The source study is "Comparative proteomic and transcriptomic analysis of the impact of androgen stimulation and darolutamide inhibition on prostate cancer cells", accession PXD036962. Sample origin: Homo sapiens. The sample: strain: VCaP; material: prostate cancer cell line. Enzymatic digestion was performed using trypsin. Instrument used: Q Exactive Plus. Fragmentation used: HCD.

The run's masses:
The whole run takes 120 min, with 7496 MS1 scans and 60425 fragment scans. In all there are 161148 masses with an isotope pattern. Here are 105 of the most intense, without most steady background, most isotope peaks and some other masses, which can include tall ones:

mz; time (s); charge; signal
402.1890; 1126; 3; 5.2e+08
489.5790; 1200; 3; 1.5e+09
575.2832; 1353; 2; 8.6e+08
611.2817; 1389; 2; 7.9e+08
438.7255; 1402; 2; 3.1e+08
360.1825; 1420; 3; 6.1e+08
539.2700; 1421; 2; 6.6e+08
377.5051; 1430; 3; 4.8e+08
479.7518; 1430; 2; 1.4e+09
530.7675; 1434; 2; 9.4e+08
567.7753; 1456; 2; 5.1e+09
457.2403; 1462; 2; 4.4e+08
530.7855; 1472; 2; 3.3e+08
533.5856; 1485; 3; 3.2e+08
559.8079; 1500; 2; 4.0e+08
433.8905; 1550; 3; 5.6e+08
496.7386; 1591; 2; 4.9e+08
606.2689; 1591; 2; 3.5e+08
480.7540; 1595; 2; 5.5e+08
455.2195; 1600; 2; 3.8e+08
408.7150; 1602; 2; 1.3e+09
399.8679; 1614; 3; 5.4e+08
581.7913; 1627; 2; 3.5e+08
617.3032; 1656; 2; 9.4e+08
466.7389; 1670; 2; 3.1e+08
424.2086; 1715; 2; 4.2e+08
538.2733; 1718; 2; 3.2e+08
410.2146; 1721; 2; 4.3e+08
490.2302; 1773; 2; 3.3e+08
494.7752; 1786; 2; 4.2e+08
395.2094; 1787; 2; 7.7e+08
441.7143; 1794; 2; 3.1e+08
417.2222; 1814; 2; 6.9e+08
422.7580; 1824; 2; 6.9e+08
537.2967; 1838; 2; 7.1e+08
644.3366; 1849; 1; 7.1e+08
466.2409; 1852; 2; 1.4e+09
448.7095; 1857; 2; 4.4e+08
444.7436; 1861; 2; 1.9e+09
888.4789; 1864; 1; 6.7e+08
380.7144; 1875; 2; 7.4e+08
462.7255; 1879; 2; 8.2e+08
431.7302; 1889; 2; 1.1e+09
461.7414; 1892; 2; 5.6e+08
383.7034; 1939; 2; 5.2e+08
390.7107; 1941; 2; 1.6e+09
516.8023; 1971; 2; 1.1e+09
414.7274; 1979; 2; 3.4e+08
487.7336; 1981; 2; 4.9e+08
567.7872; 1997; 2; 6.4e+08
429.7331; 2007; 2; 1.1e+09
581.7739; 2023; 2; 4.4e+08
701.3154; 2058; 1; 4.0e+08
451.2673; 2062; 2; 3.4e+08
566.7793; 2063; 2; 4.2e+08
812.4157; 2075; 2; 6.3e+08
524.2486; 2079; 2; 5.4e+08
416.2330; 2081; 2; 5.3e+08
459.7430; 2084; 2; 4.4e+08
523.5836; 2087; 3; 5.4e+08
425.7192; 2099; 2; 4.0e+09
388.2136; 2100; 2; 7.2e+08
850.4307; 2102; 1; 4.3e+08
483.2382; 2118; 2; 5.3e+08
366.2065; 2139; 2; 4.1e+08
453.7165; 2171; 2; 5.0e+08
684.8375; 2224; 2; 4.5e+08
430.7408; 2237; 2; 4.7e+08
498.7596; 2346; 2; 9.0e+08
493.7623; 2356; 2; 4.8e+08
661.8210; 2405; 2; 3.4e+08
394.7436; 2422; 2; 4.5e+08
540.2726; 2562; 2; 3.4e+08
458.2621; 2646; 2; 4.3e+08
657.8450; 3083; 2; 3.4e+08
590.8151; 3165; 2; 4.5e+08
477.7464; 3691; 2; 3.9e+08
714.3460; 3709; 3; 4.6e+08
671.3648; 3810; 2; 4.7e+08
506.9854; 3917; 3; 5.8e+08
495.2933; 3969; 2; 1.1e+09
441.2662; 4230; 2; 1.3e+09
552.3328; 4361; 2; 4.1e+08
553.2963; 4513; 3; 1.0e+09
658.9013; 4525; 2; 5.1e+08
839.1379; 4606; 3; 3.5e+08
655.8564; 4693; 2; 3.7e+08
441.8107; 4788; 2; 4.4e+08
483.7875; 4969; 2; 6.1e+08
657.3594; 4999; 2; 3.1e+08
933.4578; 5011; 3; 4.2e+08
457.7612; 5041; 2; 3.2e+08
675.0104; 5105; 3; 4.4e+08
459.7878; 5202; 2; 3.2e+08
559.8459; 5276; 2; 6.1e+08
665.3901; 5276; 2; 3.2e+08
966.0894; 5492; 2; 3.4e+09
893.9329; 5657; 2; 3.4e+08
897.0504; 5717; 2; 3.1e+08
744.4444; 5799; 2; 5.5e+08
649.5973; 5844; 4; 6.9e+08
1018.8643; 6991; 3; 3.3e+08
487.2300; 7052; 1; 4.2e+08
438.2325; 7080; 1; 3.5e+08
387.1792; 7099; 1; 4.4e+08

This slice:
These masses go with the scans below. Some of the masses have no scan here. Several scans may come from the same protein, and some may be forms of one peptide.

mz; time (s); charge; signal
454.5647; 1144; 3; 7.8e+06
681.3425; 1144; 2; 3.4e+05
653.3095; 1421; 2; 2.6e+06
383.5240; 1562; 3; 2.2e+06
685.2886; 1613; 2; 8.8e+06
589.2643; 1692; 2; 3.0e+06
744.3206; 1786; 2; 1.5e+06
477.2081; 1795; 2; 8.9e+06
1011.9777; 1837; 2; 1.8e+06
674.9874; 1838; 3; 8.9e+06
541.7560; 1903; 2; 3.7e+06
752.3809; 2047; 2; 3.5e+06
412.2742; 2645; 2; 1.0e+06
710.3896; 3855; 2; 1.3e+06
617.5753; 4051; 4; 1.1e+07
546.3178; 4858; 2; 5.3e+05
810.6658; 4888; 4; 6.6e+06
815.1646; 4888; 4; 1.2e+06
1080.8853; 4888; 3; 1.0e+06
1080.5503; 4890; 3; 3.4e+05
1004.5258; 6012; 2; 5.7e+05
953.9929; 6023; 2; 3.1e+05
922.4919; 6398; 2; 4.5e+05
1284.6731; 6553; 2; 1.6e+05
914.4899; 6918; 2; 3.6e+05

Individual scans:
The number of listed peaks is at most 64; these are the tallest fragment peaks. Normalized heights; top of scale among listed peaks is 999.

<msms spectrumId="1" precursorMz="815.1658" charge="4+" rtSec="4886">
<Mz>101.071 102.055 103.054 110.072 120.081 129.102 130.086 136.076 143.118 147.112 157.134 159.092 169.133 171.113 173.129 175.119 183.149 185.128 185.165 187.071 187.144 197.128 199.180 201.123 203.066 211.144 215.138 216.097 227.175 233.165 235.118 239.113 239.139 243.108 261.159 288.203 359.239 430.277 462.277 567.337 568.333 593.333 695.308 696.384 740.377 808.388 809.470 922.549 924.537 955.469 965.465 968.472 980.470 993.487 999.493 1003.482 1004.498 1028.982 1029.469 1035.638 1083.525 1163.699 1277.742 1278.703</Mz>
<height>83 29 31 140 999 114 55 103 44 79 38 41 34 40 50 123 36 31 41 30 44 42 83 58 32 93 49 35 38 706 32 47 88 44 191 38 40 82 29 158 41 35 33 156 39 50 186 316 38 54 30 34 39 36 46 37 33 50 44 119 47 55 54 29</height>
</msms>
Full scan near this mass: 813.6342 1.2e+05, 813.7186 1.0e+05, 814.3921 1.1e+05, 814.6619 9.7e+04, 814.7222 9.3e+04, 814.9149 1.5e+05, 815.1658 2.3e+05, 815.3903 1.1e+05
Suggested sequence: FLSDANGLHLFQM(+15.99)GTDSQNQILLEHAALR as its M+2 isotope - probable
Matched peaks: 120.081 F immonium; 233.165 a(2); 922.549 y(8); 261.159 b(2); 809.470 y(7); 567.337 y(5); 696.384 y(6); 110.072 H immonium; 175.119 y(1); 1035.638 y(9); 199.180 internal-IL-CO; 101.071 Q immonium; 430.277 y(4); 201.123 internal-LS; 1163.699 y(10); 1277.742 y(11); 955.469 b(9); 173.129 internal-LS-CO; 143.118 internal-GL-CO; 243.108 internal-QN; 171.113 internal-GL; 359.239 y(3); 288.203 y(2); 157.134 internal-AL-CO; 227.175 internal-IL; 216.097 internal-SQ; 203.066 internal-SD; 185.128 internal-AL; 187.071 internal-DA; 102.055 E immonium

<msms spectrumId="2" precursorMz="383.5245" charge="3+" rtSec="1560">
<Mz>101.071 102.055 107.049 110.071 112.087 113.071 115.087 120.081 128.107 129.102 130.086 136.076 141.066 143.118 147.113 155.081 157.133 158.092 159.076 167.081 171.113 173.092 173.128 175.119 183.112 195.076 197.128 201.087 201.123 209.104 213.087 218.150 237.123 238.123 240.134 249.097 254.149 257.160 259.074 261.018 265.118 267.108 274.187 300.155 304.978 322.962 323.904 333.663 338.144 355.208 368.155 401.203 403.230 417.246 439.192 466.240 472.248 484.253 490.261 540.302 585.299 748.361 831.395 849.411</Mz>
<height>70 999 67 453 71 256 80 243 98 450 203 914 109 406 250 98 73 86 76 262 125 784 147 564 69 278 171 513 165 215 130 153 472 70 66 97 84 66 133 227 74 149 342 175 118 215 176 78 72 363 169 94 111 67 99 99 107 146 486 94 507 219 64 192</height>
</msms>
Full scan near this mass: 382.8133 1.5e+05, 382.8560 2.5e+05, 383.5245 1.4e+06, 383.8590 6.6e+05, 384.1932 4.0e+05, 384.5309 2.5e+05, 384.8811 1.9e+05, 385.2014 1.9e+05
Suggested sequence: no confident match

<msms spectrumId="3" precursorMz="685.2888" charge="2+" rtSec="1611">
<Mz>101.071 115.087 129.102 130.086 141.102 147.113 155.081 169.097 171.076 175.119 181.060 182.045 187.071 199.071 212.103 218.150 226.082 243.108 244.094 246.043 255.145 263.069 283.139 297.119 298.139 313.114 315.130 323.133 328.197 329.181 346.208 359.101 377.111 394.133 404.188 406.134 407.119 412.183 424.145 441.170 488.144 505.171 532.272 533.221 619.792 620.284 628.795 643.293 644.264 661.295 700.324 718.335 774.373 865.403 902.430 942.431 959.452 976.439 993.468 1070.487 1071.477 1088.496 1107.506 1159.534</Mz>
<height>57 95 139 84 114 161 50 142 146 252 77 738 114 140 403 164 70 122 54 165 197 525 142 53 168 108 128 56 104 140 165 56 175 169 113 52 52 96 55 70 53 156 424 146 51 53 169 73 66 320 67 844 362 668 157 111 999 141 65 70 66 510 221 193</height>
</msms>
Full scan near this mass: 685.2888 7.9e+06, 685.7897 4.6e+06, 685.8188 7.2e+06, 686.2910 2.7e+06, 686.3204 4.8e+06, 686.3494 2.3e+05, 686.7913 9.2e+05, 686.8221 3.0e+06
Suggested sequence: DM(+15.99)NQFGEGEQAK - secure
Matched peaks: 718.335 y(7); 865.403 y(8); 263.069 b(2); 532.272 y(5); 1107.506 y(10); 377.111 b(3); 346.208 y(3); 218.150 y(2); 147.113 y(1); 505.171 b(4); 976.439 y(9)-NH3; 329.181 y(3)-NH3; 199.071 b(2)-CH4SO; 129.102 y(1)-H2O; 315.130 internal-GEQ; 313.114 b(3)-CH4SO; 328.197 y(3)-H2O; 130.086 y(1)-NH3; 226.082 internal-GEG-H2O; 441.170 b(4)-CH4SO; 700.324 y(7)-H2O; 993.468 y(9); 101.071 Q immonium; 359.101 b(3)-H2O; 244.094 internal-GEG; 488.144 b(4)-NH3; 297.119 internal-GEQ-H2O
Probable co-eluting peptide: GGPAEGQLQENDR, 2+, precursor 685.82. Ions: 175.119 y(1); 212.103 b(3); 283.139 b(4); 404.188 y(3); 412.183 b(5); 774.373 y(6); 902.430 y(7); 959.452 y(8); 1088.496 y(9); 1159.534 y(10)

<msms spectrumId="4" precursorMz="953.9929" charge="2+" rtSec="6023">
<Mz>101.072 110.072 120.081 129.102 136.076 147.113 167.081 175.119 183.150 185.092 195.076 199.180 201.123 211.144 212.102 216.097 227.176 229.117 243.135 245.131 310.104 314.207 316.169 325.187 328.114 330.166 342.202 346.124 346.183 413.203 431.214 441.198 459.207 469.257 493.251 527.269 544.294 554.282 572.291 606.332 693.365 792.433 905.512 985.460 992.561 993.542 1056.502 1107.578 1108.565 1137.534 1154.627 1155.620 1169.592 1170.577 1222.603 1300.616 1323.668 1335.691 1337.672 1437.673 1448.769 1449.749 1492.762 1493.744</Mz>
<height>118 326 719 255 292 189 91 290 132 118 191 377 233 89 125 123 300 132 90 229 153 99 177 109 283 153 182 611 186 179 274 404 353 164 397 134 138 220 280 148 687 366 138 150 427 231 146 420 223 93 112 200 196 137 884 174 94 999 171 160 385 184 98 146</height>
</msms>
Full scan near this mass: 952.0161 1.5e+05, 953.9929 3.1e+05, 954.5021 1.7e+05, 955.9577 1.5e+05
Suggested sequence: ETDLLLDDSLVSIFGNR - secure
Matched peaks: 1335.691 y(12); 1222.603 y(11); 120.081 F immonium; 693.365 y(6); 346.124 b(3); 1107.578 y(10); 441.198 b(4)-H2O; 493.251 y(4); 1448.769 y(13); 199.180 internal-LL-CO; 792.433 y(7); 459.207 b(4); 227.176 internal-LL; 175.119 y(1); 328.114 b(3)-H2O; 572.291 b(5); 431.214 a(4); 201.123 internal-SL; 554.282 b(5)-H2O; 346.183 y(3); 342.202 internal-DLL; 330.166 internal-TDL; 606.332 y(5); 905.512 y(8); 544.294 a(5); 229.117 internal-DL

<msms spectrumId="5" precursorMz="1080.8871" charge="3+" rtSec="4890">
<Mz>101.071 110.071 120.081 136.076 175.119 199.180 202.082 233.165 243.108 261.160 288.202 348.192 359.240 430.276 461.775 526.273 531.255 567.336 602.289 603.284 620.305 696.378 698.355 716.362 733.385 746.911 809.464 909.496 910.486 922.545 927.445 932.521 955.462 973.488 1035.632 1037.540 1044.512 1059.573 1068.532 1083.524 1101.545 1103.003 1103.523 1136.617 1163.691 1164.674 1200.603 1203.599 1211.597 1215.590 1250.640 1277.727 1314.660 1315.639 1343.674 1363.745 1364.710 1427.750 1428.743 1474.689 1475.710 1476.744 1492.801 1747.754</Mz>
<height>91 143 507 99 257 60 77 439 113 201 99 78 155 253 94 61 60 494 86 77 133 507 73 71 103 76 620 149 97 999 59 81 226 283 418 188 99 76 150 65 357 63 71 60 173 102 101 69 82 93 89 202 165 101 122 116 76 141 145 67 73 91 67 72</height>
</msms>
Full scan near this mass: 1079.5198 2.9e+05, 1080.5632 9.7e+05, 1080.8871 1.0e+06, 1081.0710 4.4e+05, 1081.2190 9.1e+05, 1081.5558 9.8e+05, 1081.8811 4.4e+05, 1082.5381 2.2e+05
Suggested sequence: FLSDANGLHLFQMGTDSQNQILLEHAALR as its M+1 isotope - secure
Matched peaks: 922.545 y(8); 809.464 y(7); 696.378 y(6); 120.081 F immonium; 567.336 y(5); 233.165 a(2); 1035.632 y(9); 175.119 y(1); 430.276 y(4); 955.462 b(9); 1277.727 y(11); 261.160 b(2); 1163.691 y(10); 359.240 y(3); 1068.532 b(10); 110.071 H immonium; 1343.674 b(12); 243.108 internal-QN; 288.202 y(2); 461.775 y(8)^2; 101.071 Q immonium; 348.192 b(3); 746.911 y(13)^2; 1492.801 y(13); 1103.003 b(20)^2; 526.273 internal-HLFQ

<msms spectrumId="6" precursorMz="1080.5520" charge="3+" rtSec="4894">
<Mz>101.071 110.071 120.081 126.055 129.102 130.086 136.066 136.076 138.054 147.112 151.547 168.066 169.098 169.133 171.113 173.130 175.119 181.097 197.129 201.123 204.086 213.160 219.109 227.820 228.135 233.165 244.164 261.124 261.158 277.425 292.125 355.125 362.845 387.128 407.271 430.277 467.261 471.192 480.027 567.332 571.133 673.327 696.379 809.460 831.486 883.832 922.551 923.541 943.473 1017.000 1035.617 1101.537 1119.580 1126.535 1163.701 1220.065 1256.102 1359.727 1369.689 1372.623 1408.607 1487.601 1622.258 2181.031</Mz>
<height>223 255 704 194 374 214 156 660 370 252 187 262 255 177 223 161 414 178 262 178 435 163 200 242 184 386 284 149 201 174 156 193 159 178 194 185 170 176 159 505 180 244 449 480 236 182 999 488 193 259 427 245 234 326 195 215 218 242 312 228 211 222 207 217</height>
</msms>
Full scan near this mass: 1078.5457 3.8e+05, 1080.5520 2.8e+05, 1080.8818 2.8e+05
Suggested sequence: FLSDANGLHLFQMGTDSQNQILLEHAALR - probable
Matched peaks: 922.551 y(8); 120.081 F immonium; 567.332 y(5); 809.460 y(7); 696.379 y(6); 1035.617 y(9); 175.119 y(1); 233.165 a(2); 110.071 H immonium; 101.071 Q immonium; 261.158 b(2); 1163.701 y(10); 430.277 y(4)

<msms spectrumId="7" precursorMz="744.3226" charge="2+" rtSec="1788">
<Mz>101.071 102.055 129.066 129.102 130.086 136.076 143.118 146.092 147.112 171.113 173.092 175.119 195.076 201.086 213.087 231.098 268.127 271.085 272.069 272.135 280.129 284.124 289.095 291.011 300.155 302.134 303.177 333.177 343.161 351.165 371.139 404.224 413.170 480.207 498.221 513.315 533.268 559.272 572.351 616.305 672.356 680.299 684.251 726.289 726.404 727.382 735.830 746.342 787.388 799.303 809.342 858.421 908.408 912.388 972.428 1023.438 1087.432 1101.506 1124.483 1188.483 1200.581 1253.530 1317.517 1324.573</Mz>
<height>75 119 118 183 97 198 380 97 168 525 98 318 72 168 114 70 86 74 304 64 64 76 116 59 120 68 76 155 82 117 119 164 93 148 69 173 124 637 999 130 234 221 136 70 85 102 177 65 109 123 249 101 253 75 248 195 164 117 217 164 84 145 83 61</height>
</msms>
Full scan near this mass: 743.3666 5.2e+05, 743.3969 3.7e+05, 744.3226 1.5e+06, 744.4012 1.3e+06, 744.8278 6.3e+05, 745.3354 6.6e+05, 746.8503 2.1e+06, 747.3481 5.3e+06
Suggested sequence: VAETDYEM(+15.99)ETQR - secure
Matched peaks: 171.113 b(2); 143.118 a(2); 175.119 y(1); 908.408 y(7)-CH4SO; 809.342 y(6); 680.299 y(5); 1124.483 y(9)-CH4SO; 136.076 Y immonium; 1023.438 y(8)-CH4SO; 1188.483 y(9); 1087.432 y(8); 404.224 y(3); 1253.530 y(10)-CH4SO; 616.305 y(5)-CH4SO; 533.268 y(4); 300.155 b(3); 102.055 E immonium; 1317.517 y(10); 284.124 internal-AET-H2O; 303.177 y(2); 101.071 Q immonium; 498.221 b(5)-H2O; 302.134 internal-AET; 1324.573 y(11)-CH4SO

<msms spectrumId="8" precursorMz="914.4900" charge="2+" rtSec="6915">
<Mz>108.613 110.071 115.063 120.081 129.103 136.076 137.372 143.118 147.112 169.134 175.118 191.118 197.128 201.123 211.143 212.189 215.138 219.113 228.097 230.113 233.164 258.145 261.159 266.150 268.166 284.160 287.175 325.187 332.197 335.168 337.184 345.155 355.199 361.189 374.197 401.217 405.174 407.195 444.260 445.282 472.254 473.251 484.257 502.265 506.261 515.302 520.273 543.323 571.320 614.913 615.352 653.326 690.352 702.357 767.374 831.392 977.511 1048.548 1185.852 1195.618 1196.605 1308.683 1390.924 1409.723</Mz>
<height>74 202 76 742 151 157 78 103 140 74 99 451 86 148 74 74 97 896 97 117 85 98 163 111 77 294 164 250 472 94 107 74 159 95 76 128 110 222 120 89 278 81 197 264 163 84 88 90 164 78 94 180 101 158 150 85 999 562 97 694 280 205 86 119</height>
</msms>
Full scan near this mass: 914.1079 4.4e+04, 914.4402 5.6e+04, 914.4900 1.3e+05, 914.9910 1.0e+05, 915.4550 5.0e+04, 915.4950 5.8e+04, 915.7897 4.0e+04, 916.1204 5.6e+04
Suggested sequence: AFLSTLFAPLNFVMEK - secure
Matched peaks: 977.511 y(8); 219.113 b(2); 120.081 F immonium; 1195.618 y(10); 1048.548 y(9); 332.197 b(3); 191.118 a(2); 472.254 internal-PLNF; 502.265 b(5)-H2O; 325.187 internal-PLN; 407.195 y(3); 653.326 y(5); 571.320 internal-PLNFV; 261.159 internal-FL; 506.261 y(4); 129.103 y(1)-H2O; 767.374 y(6); 201.123 internal-LS; 147.112 y(1); 401.217 b(4)-H2O; 258.145 y(2)-H2O; 215.138 internal-TL; 361.189 internal-NFV; 615.352 b(6)-H2O; 520.273 b(5); 197.128 internal-TL-H2O; 233.164 internal-FL-CO; 211.143 internal-PL

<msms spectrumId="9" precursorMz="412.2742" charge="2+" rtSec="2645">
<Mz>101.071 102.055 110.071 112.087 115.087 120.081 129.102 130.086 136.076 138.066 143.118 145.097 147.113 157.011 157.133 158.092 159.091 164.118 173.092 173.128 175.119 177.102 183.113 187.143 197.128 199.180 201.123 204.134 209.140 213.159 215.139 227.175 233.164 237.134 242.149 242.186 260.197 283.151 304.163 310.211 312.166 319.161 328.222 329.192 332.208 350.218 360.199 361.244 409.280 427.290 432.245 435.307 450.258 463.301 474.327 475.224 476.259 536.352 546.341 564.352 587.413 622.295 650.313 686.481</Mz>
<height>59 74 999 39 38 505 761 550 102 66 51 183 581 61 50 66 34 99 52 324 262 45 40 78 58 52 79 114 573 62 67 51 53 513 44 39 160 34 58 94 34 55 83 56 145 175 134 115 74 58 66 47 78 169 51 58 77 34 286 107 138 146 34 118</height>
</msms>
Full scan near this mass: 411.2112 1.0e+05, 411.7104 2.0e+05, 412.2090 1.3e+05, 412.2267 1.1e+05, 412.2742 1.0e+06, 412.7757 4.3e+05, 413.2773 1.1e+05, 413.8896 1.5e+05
Suggested sequence: HVLLTLK - probable
Matched peaks: 110.071 H immonium; 129.102 y(1)-H2O; 147.113 y(1); 209.140 a(2); 130.086 y(1)-NH3; 237.134 b(2); 546.341 b(5)-H2O; 350.218 b(3); 463.301 b(4); 260.197 y(2); 332.208 b(3)-H2O; 587.413 y(5); 686.481 y(6); 361.244 y(3); 564.352 b(5); 310.211 internal-LLT-H2O; 328.222 internal-LLT; 187.143 internal-LT-CO; 215.139 internal-LT; 213.159 internal-VL; 197.128 internal-LT-H2O; 427.290 internal-VLLT; 199.180 internal-LL-CO; 227.175 internal-LL; 474.327 y(4); 435.307 a(4); 242.186 y(2)-H2O; 536.352 a(5)

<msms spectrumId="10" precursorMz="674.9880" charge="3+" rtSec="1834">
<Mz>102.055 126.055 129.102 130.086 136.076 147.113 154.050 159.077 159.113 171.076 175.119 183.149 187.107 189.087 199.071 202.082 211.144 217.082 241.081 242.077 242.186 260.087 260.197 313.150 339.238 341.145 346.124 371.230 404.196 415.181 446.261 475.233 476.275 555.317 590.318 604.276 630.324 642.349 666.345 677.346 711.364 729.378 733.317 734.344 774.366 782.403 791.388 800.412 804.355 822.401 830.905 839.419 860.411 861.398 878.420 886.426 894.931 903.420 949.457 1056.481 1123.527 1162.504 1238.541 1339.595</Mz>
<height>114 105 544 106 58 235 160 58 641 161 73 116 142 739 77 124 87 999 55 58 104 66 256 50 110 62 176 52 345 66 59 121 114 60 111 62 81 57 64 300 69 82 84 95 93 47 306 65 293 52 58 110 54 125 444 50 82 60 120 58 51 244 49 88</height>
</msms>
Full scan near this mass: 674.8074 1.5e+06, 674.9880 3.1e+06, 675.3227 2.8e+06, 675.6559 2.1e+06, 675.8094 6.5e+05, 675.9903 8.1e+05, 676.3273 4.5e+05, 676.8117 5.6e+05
Suggested sequence: SEEPLKTDSSASNSNSELK - secure
Matched peaks: 217.082 b(2); 189.087 a(2); 129.102 y(1)-H2O; 878.420 y(8); 791.388 y(7); 677.346 y(6); 260.197 y(2); 147.113 y(1); 346.124 b(3); 861.398 y(8)-NH3; 202.082 internal-SN; 475.233 y(9)^2; 949.457 y(9); 183.149 internal-PL-CO; 476.275 y(4); 102.055 E immonium; 590.318 y(5); 839.419 y(16)^2; 339.238 internal-PLK; 130.086 y(1)-NH3; 242.186 y(2)-H2O; 734.344 y(14)^2; 774.366 y(7)-NH3; 1339.595 y(13); 211.144 internal-PL; 894.931 y(17)-H2O^2; 199.071 b(2)-H2O; 666.345 b(6)-H2O; 555.317 internal-PLKTD; 830.905 y(16)-NH3^2; 159.077 internal-SA; 1056.481 b(10)-H2O; 642.349 internal-PLKTDS; 860.411 y(8)-H2O; 371.230 y(3)-H2O; 1123.527 y(11); 1238.541 y(12)

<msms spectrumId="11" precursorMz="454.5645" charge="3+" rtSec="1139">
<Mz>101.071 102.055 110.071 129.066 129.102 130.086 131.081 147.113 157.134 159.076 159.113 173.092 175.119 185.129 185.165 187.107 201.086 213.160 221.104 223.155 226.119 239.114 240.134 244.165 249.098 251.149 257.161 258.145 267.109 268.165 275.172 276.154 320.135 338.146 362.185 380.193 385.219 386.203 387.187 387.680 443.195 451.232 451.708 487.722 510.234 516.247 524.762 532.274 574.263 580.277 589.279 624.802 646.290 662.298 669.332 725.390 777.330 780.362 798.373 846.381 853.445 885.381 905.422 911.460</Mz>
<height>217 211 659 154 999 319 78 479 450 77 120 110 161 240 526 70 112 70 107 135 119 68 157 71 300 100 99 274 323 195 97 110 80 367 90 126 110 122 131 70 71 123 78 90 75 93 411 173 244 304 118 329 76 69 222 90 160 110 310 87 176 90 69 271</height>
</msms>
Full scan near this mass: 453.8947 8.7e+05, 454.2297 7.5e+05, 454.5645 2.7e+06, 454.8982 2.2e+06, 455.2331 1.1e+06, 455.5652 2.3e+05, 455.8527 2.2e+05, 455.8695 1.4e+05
Suggested sequence: LAEHIEHEQQK - secure
Matched peaks: 129.102 y(1)-H2O; 110.071 H immonium; 147.113 y(1); 157.134 a(2); 524.762 y(8)^2; 338.146 internal-AEH; 624.802 y(10)^2; 267.109 internal-EH; 130.086 y(1)-NH3; 798.373 y(6); 580.277 y(9)-H2O^2; 249.098 internal-EH-H2O; 258.145 y(2)-NH3; 911.460 y(7); 185.129 b(2); 669.332 y(5); 101.071 Q immonium; 102.055 E immonium; 532.274 y(4); 223.155 internal-HI-CO; 380.193 internal-EHI; 451.232 b(4); 386.203 y(3)-NH3; 226.119 b(4)^2; 589.279 y(9)^2; 201.086 internal-AE; 780.362 y(6)-H2O; 173.092 internal-AE-CO; 385.219 y(3)-H2O; 251.149 internal-HI; 257.161 y(2)-H2O; 275.172 y(2); 516.247 y(8)-NH3^2; 362.185 internal-EHI-H2O; 320.135 internal-AEH-H2O; 239.114 internal-EH-CO

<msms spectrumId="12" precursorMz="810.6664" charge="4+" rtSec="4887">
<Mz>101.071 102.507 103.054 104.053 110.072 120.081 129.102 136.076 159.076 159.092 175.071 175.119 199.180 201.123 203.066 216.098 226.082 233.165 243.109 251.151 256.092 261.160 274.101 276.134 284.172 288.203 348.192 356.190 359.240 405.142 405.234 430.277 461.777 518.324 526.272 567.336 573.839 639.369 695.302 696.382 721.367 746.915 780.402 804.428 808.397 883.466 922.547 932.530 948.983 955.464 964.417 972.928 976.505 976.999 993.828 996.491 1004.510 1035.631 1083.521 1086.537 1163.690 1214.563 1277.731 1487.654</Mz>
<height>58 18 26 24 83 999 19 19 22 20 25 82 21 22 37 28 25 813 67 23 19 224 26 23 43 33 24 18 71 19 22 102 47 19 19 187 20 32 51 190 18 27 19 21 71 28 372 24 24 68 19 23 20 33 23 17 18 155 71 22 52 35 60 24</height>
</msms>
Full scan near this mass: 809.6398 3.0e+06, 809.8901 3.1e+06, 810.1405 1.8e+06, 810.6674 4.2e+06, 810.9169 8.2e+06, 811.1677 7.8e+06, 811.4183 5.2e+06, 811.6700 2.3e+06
Same neutral mass as scan 6, at another charge and at about the same time. Recurring here: scan 6's b(2), y(1), y(4), y(5), y(6), y(8), y(9) and y(10).
Suggested sequence: FLSDANGLHLFQMGTDSQNQILLEHAALR - secure
Matched peaks: 120.081 F immonium; 233.165 a(2); 922.547 y(8); 261.160 b(2); 696.382 y(6); 567.336 y(5); 1035.631 y(9); 430.277 y(4); 110.072 H immonium; 175.119 y(1); 359.240 y(3); 955.464 b(9); 243.109 internal-QN; 1277.731 y(11); 101.071 Q immonium; 1163.690 y(10); 461.777 y(8)^2; 284.172 y(5)^2; 203.066 internal-SD; 288.203 y(2); 639.369 y(11)^2; 883.466 y(16)^2; 216.098 internal-SQ; 746.915 y(13)^2; 274.101 internal-SDA; 175.071 internal-SD-CO; 348.192 b(3); 948.983 y(17)^2; 104.053 M immonium; 251.151 internal-LH; 276.134 internal-FQ; 993.828 y(27)^3; 405.234 y(7)^2; 1086.537 y(19)^2; 159.076 internal-GT; 201.123 internal-LS; 804.428 y(14)^2; 573.839 y(10)-NH3^2; 256.092 internal-SDA-H2O; 518.324 y(9)^2; 405.142 internal-MGTD; 356.190 internal-NQI

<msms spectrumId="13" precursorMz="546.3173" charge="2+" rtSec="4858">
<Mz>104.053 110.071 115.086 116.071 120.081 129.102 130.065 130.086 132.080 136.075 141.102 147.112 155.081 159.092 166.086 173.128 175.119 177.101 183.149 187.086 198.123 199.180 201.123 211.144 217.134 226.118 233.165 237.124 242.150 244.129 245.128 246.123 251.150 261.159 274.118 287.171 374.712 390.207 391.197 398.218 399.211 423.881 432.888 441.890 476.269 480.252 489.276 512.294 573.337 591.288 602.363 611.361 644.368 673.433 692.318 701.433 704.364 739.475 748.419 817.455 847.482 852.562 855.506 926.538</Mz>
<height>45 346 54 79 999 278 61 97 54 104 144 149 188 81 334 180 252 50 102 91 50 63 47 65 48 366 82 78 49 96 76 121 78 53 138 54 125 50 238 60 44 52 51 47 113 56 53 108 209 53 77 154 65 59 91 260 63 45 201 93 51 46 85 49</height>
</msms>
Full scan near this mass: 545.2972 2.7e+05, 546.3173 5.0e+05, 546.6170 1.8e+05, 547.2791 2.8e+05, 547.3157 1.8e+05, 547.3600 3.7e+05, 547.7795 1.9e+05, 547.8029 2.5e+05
Suggested sequence: KGVLFGVPGAF - uncertain
Matched peaks: 120.081 F immonium; 226.118 internal-PGA; 166.086 y(1); 701.433 b(7); 391.197 y(4); 855.506 b(9); 237.124 y(2); 602.363 b(6); 926.538 b(10)

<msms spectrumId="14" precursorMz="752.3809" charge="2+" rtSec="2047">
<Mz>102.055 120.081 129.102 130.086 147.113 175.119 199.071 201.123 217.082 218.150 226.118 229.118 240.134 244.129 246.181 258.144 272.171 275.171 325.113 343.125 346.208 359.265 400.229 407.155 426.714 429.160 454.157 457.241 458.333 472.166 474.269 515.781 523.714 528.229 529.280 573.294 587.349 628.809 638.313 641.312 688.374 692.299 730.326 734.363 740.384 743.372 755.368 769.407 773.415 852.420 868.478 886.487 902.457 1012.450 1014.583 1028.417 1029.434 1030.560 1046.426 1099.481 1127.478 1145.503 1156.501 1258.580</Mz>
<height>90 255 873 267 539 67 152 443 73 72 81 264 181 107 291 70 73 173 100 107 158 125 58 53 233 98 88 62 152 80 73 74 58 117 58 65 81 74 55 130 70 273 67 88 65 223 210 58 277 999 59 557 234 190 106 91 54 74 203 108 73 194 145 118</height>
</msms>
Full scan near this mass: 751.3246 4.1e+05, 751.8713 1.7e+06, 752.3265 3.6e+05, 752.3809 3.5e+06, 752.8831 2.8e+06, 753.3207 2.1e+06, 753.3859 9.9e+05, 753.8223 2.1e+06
Suggested sequence: ESGSEKPSEDVLVK - secure
Matched peaks: 129.102 y(1)-H2O; 886.487 y(8); 147.113 y(1); 246.181 y(2); 130.086 y(1)-NH3; 743.372 p-H2O^2; 1046.426 b(10); 1145.503 b(11); 199.071 b(2)-H2O; 458.333 y(4); 641.312 internal-PSEDVL; 359.265 y(3); 1258.580 b(12); 528.229 internal-PSEDV; 343.125 b(4)-H2O; 1014.583 y(9); 429.160 internal-PSED; 1028.417 b(10)-H2O; 102.055 a(1); 472.166 b(5)-H2O; 1127.478 b(11)-H2O; 217.082 b(2); 868.478 y(8)-H2O; 523.714 b(10)^2
Probable co-eluting peptide: SDFGSC(+57.02)PPEEQPR, 2+, precursor 753.32. Ions: 175.119 y(1); 272.171 y(2); 400.229 y(3); 407.155 b(4); 755.368 y(6); 852.420 y(7); 1012.450 y(8); 1099.481 y(9); 1156.501 y(10)

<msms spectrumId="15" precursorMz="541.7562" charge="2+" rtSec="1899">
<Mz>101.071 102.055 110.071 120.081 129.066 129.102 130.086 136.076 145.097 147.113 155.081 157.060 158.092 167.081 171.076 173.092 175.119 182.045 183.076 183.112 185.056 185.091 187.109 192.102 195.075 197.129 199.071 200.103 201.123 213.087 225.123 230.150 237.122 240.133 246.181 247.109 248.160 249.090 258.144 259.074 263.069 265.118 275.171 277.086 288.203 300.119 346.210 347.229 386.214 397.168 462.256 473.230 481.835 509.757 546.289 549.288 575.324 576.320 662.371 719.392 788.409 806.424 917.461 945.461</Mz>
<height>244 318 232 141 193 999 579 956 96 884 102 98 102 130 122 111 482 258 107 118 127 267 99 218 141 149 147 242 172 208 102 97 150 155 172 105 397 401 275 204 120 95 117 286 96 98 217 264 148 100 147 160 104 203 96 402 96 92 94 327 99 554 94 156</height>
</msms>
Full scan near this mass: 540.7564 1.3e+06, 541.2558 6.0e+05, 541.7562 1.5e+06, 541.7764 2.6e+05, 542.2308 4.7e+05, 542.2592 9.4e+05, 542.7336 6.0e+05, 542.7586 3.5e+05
Suggested sequence: M(+15.99)ESGLSDVTK - secure
Matched peaks: 129.102 y(1)-H2O; 147.113 y(1); 130.086 y(1)-NH3; 806.424 y(8); 549.288 y(5); 249.090 a(2); 248.160 y(2); 719.392 y(7); 102.055 E immonium; 277.086 b(2); 258.144 internal-SGL; 347.229 y(3); 213.087 b(2)-CH4SO; 259.074 b(2)-H2O; 509.757 p-CH4SO^2; 240.133 internal-SGL-H2O; 462.256 y(4); 788.409 y(8)-H2O; 300.119 b(3)-CH4SO; 230.150 y(2)-H2O; 662.371 y(6); 917.461 y(9)-H2O

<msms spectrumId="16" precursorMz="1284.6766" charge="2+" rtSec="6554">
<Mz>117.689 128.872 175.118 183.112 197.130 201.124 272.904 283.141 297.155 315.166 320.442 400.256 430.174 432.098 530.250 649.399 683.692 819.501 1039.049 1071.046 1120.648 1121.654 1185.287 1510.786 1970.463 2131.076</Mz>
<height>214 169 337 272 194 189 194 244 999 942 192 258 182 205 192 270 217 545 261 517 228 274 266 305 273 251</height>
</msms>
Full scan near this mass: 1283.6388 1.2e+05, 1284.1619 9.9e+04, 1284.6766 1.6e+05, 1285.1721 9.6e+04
Suggested sequence: VTNIPQGM(+15.99)VTDQFGMIGLLTFIR as its M+1 isotope - favoured; alternatively VTNIPQ(+0.98)GM(+15.99)VTDQFGMIGLLTFIR - outside chance
The 1 Da shift has two readings: isotope or deamidation.
Matched peaks (first sequence): 297.155 b(3)-H2O; 315.166 b(3); 819.501 y(7); 175.118 y(1); 1510.786 y(13); 1121.654 y(10) M+1; 183.112 b(2)-H2O; 649.399 y(5); 1120.648 y(10); 201.124 b(2); 430.174 internal-PQGM(+15.99)

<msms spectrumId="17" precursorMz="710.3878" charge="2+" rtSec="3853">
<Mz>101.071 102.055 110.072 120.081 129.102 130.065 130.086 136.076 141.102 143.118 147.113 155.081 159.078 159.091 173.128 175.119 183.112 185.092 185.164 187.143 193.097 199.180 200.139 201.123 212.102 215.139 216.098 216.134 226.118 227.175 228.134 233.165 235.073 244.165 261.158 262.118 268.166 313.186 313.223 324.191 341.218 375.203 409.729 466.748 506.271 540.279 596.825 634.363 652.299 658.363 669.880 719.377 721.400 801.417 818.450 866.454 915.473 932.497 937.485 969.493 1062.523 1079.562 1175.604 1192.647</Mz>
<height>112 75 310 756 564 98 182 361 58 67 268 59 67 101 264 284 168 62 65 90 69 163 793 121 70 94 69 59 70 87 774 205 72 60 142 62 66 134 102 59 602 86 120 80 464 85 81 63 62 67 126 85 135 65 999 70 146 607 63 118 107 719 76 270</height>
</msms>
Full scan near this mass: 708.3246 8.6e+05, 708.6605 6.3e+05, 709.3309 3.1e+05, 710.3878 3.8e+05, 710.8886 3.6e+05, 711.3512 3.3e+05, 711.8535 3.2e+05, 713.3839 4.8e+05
Suggested sequence: NLLFNPSKPFSR - probable
Matched peaks: 818.450 y(7); 200.139 a(2); 228.134 b(2); 120.081 F immonium; 1079.562 y(9); 932.497 y(8); 341.218 b(3); 506.271 y(4); 175.119 y(1); 1192.647 y(10); 233.165 internal-LF-CO; 199.180 internal-LL-CO; 915.473 y(8)-NH3; 261.158 internal-LF; 721.400 y(6); 313.186 internal-PSK; 409.729 y(7)^2; 313.223 a(3); 227.175 internal-LL; 375.203 internal-LFN; 596.825 y(10)^2; 466.748 y(8)^2; 212.102 internal-NP; 801.417 y(7)-NH3; 634.363 y(5); 185.092 internal-PS; 262.118 internal-FN; 324.191 b(3)-NH3; 216.134 internal-SK

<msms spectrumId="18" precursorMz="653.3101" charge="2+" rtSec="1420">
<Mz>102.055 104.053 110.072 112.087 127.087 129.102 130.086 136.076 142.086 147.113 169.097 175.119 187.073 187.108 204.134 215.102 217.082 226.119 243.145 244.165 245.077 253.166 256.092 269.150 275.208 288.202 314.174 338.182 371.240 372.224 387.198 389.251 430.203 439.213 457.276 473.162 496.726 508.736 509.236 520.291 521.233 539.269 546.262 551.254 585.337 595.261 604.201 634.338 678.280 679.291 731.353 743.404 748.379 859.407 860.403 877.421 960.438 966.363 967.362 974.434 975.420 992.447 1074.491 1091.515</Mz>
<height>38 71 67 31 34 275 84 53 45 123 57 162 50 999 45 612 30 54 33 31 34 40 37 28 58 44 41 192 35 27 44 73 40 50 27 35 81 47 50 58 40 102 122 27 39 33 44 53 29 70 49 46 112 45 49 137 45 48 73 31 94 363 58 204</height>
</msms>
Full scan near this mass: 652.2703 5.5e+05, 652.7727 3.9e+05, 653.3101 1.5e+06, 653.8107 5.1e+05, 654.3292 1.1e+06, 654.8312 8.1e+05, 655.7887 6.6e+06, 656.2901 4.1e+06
Suggested sequence: DVVDENNMNKK - secure
Matched peaks: 187.108 a(2); 215.102 b(2); 992.447 y(8); 129.102 y(1)-H2O; 1091.515 y(9); 877.421 y(7); 147.113 y(1); 546.262 y(9)^2; 748.379 y(6); 975.420 y(8)-NH3; 130.086 y(1)-NH3; 496.726 y(8)^2; 389.251 y(3); 104.053 M immonium; 275.208 y(2); 520.291 y(4); 1074.491 y(9)-NH3; 634.338 y(5); 439.213 y(7)^2; 860.403 y(7)-H2O M+1; 731.353 y(6)-NH3; 859.407 y(7)-H2O; 314.174 b(3); 430.203 y(7)-H2O^2; 102.055 E immonium; 371.240 y(3)-H2O; 473.162 internal-DENN; 245.077 internal-DE; 243.145 internal-NK; 974.434 y(8)-H2O; 217.082 internal-DE-CO; 372.224 y(3)-NH3

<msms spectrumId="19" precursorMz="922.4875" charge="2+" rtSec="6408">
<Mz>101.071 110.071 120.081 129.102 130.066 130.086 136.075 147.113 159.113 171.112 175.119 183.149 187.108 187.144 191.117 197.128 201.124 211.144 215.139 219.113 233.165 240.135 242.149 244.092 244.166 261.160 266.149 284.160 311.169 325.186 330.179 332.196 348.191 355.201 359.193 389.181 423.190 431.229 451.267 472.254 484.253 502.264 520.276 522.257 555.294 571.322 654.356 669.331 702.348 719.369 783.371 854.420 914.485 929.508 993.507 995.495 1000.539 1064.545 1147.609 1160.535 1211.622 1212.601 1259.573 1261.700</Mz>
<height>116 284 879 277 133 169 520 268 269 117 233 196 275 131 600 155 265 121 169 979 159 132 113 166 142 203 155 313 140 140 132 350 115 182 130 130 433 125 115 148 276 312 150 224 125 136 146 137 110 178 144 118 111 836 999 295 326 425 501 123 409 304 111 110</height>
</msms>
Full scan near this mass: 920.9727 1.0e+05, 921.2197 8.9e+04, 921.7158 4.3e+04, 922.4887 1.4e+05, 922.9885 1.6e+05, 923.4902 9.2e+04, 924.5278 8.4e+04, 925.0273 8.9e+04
Against scan 8, this peptide measures about 15.99 Da heavier. Shared peaks include that scan's b(2), b(3), b(5) and y(1). Moved by the same mass: that scan's y(3) to 423.190, y(4) to 522.257, y(5) to 669.331, y(6) to 783.371, y(8) to 993.507.
Suggested sequence: AFLSTLFAPLNFVM(+15.99)EK - secure
Matched peaks: 993.507 y(8); 219.113 b(2); 120.081 F immonium; 929.508 y(8)-CH4SO; 191.117 a(2); 1147.609 y(10)-CH4SO; 423.190 y(3); 1064.545 y(9); 1211.622 y(10); 332.196 b(3); 502.264 b(5)-H2O; 129.102 y(1)-H2O; 147.113 y(1); 522.257 y(4); 719.369 y(6)-CH4SO; 130.086 y(1)-NH3; 520.276 b(5); 472.254 internal-PLNF; 783.371 y(6); 325.186 internal-PLN; 669.331 y(5); 571.322 internal-PLNFV; 330.179 internal-FLS-H2O; 359.193 y(3)-CH4SO; 348.191 internal-FLS

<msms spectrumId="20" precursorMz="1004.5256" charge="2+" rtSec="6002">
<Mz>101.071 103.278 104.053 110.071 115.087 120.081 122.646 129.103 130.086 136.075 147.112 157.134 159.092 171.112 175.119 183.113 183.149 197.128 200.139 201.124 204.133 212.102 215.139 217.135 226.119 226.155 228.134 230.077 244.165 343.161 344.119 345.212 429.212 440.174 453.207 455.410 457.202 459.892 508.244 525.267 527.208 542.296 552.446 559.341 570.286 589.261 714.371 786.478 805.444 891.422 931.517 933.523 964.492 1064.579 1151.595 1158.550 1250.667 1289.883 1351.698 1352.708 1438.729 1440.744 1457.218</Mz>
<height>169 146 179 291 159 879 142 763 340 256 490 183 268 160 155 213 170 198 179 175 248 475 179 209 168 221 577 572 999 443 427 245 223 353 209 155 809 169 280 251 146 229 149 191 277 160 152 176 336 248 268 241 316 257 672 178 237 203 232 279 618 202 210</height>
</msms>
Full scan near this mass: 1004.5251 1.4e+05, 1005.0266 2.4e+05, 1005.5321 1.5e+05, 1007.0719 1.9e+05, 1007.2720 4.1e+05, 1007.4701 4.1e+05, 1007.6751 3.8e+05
Suggested sequence: INDNLSTVSMFLNTLTPK - secure
Matched peaks: 244.165 y(2); 120.081 F immonium; 457.202 b(4); 129.103 y(1)-H2O; 228.134 b(2); 230.077 internal-ND; 147.112 y(1); 343.161 b(3); 344.119 internal-NDN; 440.174 b(4)-NH3; 130.086 y(1)-NH3; 570.286 b(5); 1064.579 y(9); 345.212 y(3); 1250.667 y(11); 226.155 y(2)-H2O; 183.113 internal-LS-H2O; 197.128 internal-TL-H2O; 559.341 y(5); 200.139 a(2); 104.053 M immonium; 215.139 internal-TL; 786.478 y(7); 201.124 internal-LS

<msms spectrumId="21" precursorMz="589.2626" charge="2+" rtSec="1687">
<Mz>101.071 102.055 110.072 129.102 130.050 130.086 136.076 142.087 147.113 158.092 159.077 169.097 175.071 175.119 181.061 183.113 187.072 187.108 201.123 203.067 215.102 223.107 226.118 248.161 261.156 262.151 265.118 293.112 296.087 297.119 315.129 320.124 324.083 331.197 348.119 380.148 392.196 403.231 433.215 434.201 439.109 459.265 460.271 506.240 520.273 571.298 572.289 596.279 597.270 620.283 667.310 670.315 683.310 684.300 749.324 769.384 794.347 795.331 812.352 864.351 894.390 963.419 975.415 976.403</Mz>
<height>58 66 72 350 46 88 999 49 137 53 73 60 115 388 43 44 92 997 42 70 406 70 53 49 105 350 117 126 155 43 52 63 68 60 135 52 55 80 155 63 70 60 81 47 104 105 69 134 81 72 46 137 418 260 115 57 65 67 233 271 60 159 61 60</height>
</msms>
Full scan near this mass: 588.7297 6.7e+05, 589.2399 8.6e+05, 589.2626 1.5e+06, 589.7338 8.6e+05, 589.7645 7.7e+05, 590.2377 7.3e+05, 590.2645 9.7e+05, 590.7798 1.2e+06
Against scan 18, the neutral mass is about 128.10 Da lighter. Recurring here: scan 18's b(2) and y(1). Moved by the same mass: that scan's y(3) to 261.156 (y(2) here), y(4) to 392.196 (y(3) here), y(5) to 506.240 (y(4) here), y(6) to 620.283 (y(5) here), y(7) to 749.324 (y(6) here).
Suggested sequence: DVVDENNMNK - secure
Matched peaks: 187.108 a(2); 215.102 b(2); 129.102 y(1)-H2O; 864.351 y(7); 963.419 y(8); 147.113 y(1); 749.324 y(6); 261.156 y(2); 130.086 y(1)-NH3; 620.283 y(5); 102.055 E immonium; 392.196 y(3); 506.240 y(4)
Probable co-eluting peptide: DSYESYGNSR, 2+, precursor 589.24. Ions: 175.119 y(1); 203.067 b(2); 262.151 y(2); 433.215 y(4); 596.279 y(5); 683.310 y(6); 812.352 y(7); 975.415 y(8)

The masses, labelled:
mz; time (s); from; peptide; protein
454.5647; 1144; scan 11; LAEHIEHEQQK; NF1
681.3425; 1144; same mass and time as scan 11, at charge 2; LAEHIEHEQQK; NF1
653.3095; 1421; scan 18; DVVDENNMNKK; NF1
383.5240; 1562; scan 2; unlabelled; -
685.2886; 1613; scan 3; DM(+15.99)NQFGEGEQAK; HDLBP
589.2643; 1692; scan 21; DVVDENNMNK; NF1
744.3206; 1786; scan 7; VAETDYEM(+15.99)ETQR; NF1
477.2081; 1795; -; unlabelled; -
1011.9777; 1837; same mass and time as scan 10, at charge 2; SEEPLKTDSSASNSNSELK; KDM3B
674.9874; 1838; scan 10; SEEPLKTDSSASNSNSELK; KDM3B
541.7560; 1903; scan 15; M(+15.99)ESGLSDVTK; THEM6
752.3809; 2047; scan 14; ESGSEKPSEDVLVK; AKAP17A
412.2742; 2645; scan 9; HVLLTLK; NF1 (or a close relative)
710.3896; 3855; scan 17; NLLFNPSKPFSR; NF1
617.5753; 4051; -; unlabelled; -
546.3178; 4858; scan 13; KGVLFGVPGAF (uncertain); PRDX5, if the peptide is right
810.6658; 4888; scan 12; FLSDANGLHLFQMGTDSQNQILLEHAALR; KDM3B
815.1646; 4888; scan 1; FLSDANGLHLFQM(+15.99)GTDSQNQILLEHAALR as its M+2 isotope; KDM3B
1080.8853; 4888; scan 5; FLSDANGLHLFQMGTDSQNQILLEHAALR as its M+1 isotope; KDM3B
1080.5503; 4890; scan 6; FLSDANGLHLFQMGTDSQNQILLEHAALR; KDM3B
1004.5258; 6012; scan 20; INDNLSTVSMFLNTLTPK; ST7 (or a close relative)
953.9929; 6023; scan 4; ETDLLLDDSLVSIFGNR; PRDX5
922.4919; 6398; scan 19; AFLSTLFAPLNFVM(+15.99)EK; ST7 (or a close relative)
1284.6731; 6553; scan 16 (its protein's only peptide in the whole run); VTNIPQGM(+15.99)VTDQFGMIGLLTFIR as its M+1 isotope (uncertain); CNOT2 (rests on one peptide)
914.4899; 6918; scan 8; AFLSTLFAPLNFVMEK; ST7 (or a close relative)

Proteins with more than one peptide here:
- Scans 1, 5, 6, 10 and 12: 2 peptides of Lysine-specific demethylase 3B (KDM3B, Q7LBC6). These scans cover residues 147-175 and 1188-1206 of its 1761 residues.
- Scans 7, 9, 11, 17, 18 and 21: 6 peptides of Neurofibromin (NF1, P21359). These scans cover residues 287-297, 355-366, 1626-1632, 1715-1725 and 2572-2583 of its 2839 residues. 1 of the peptides could also come from a close relative.
- Scans 8, 19 and 20: 2 peptides of Isoform 2 of Suppressor of tumorigenicity 7 protein (ST7, Q9NRC1-2). These scans cover residues 44-61 and 523-538 of its 554 residues. Each could also come from a close relative.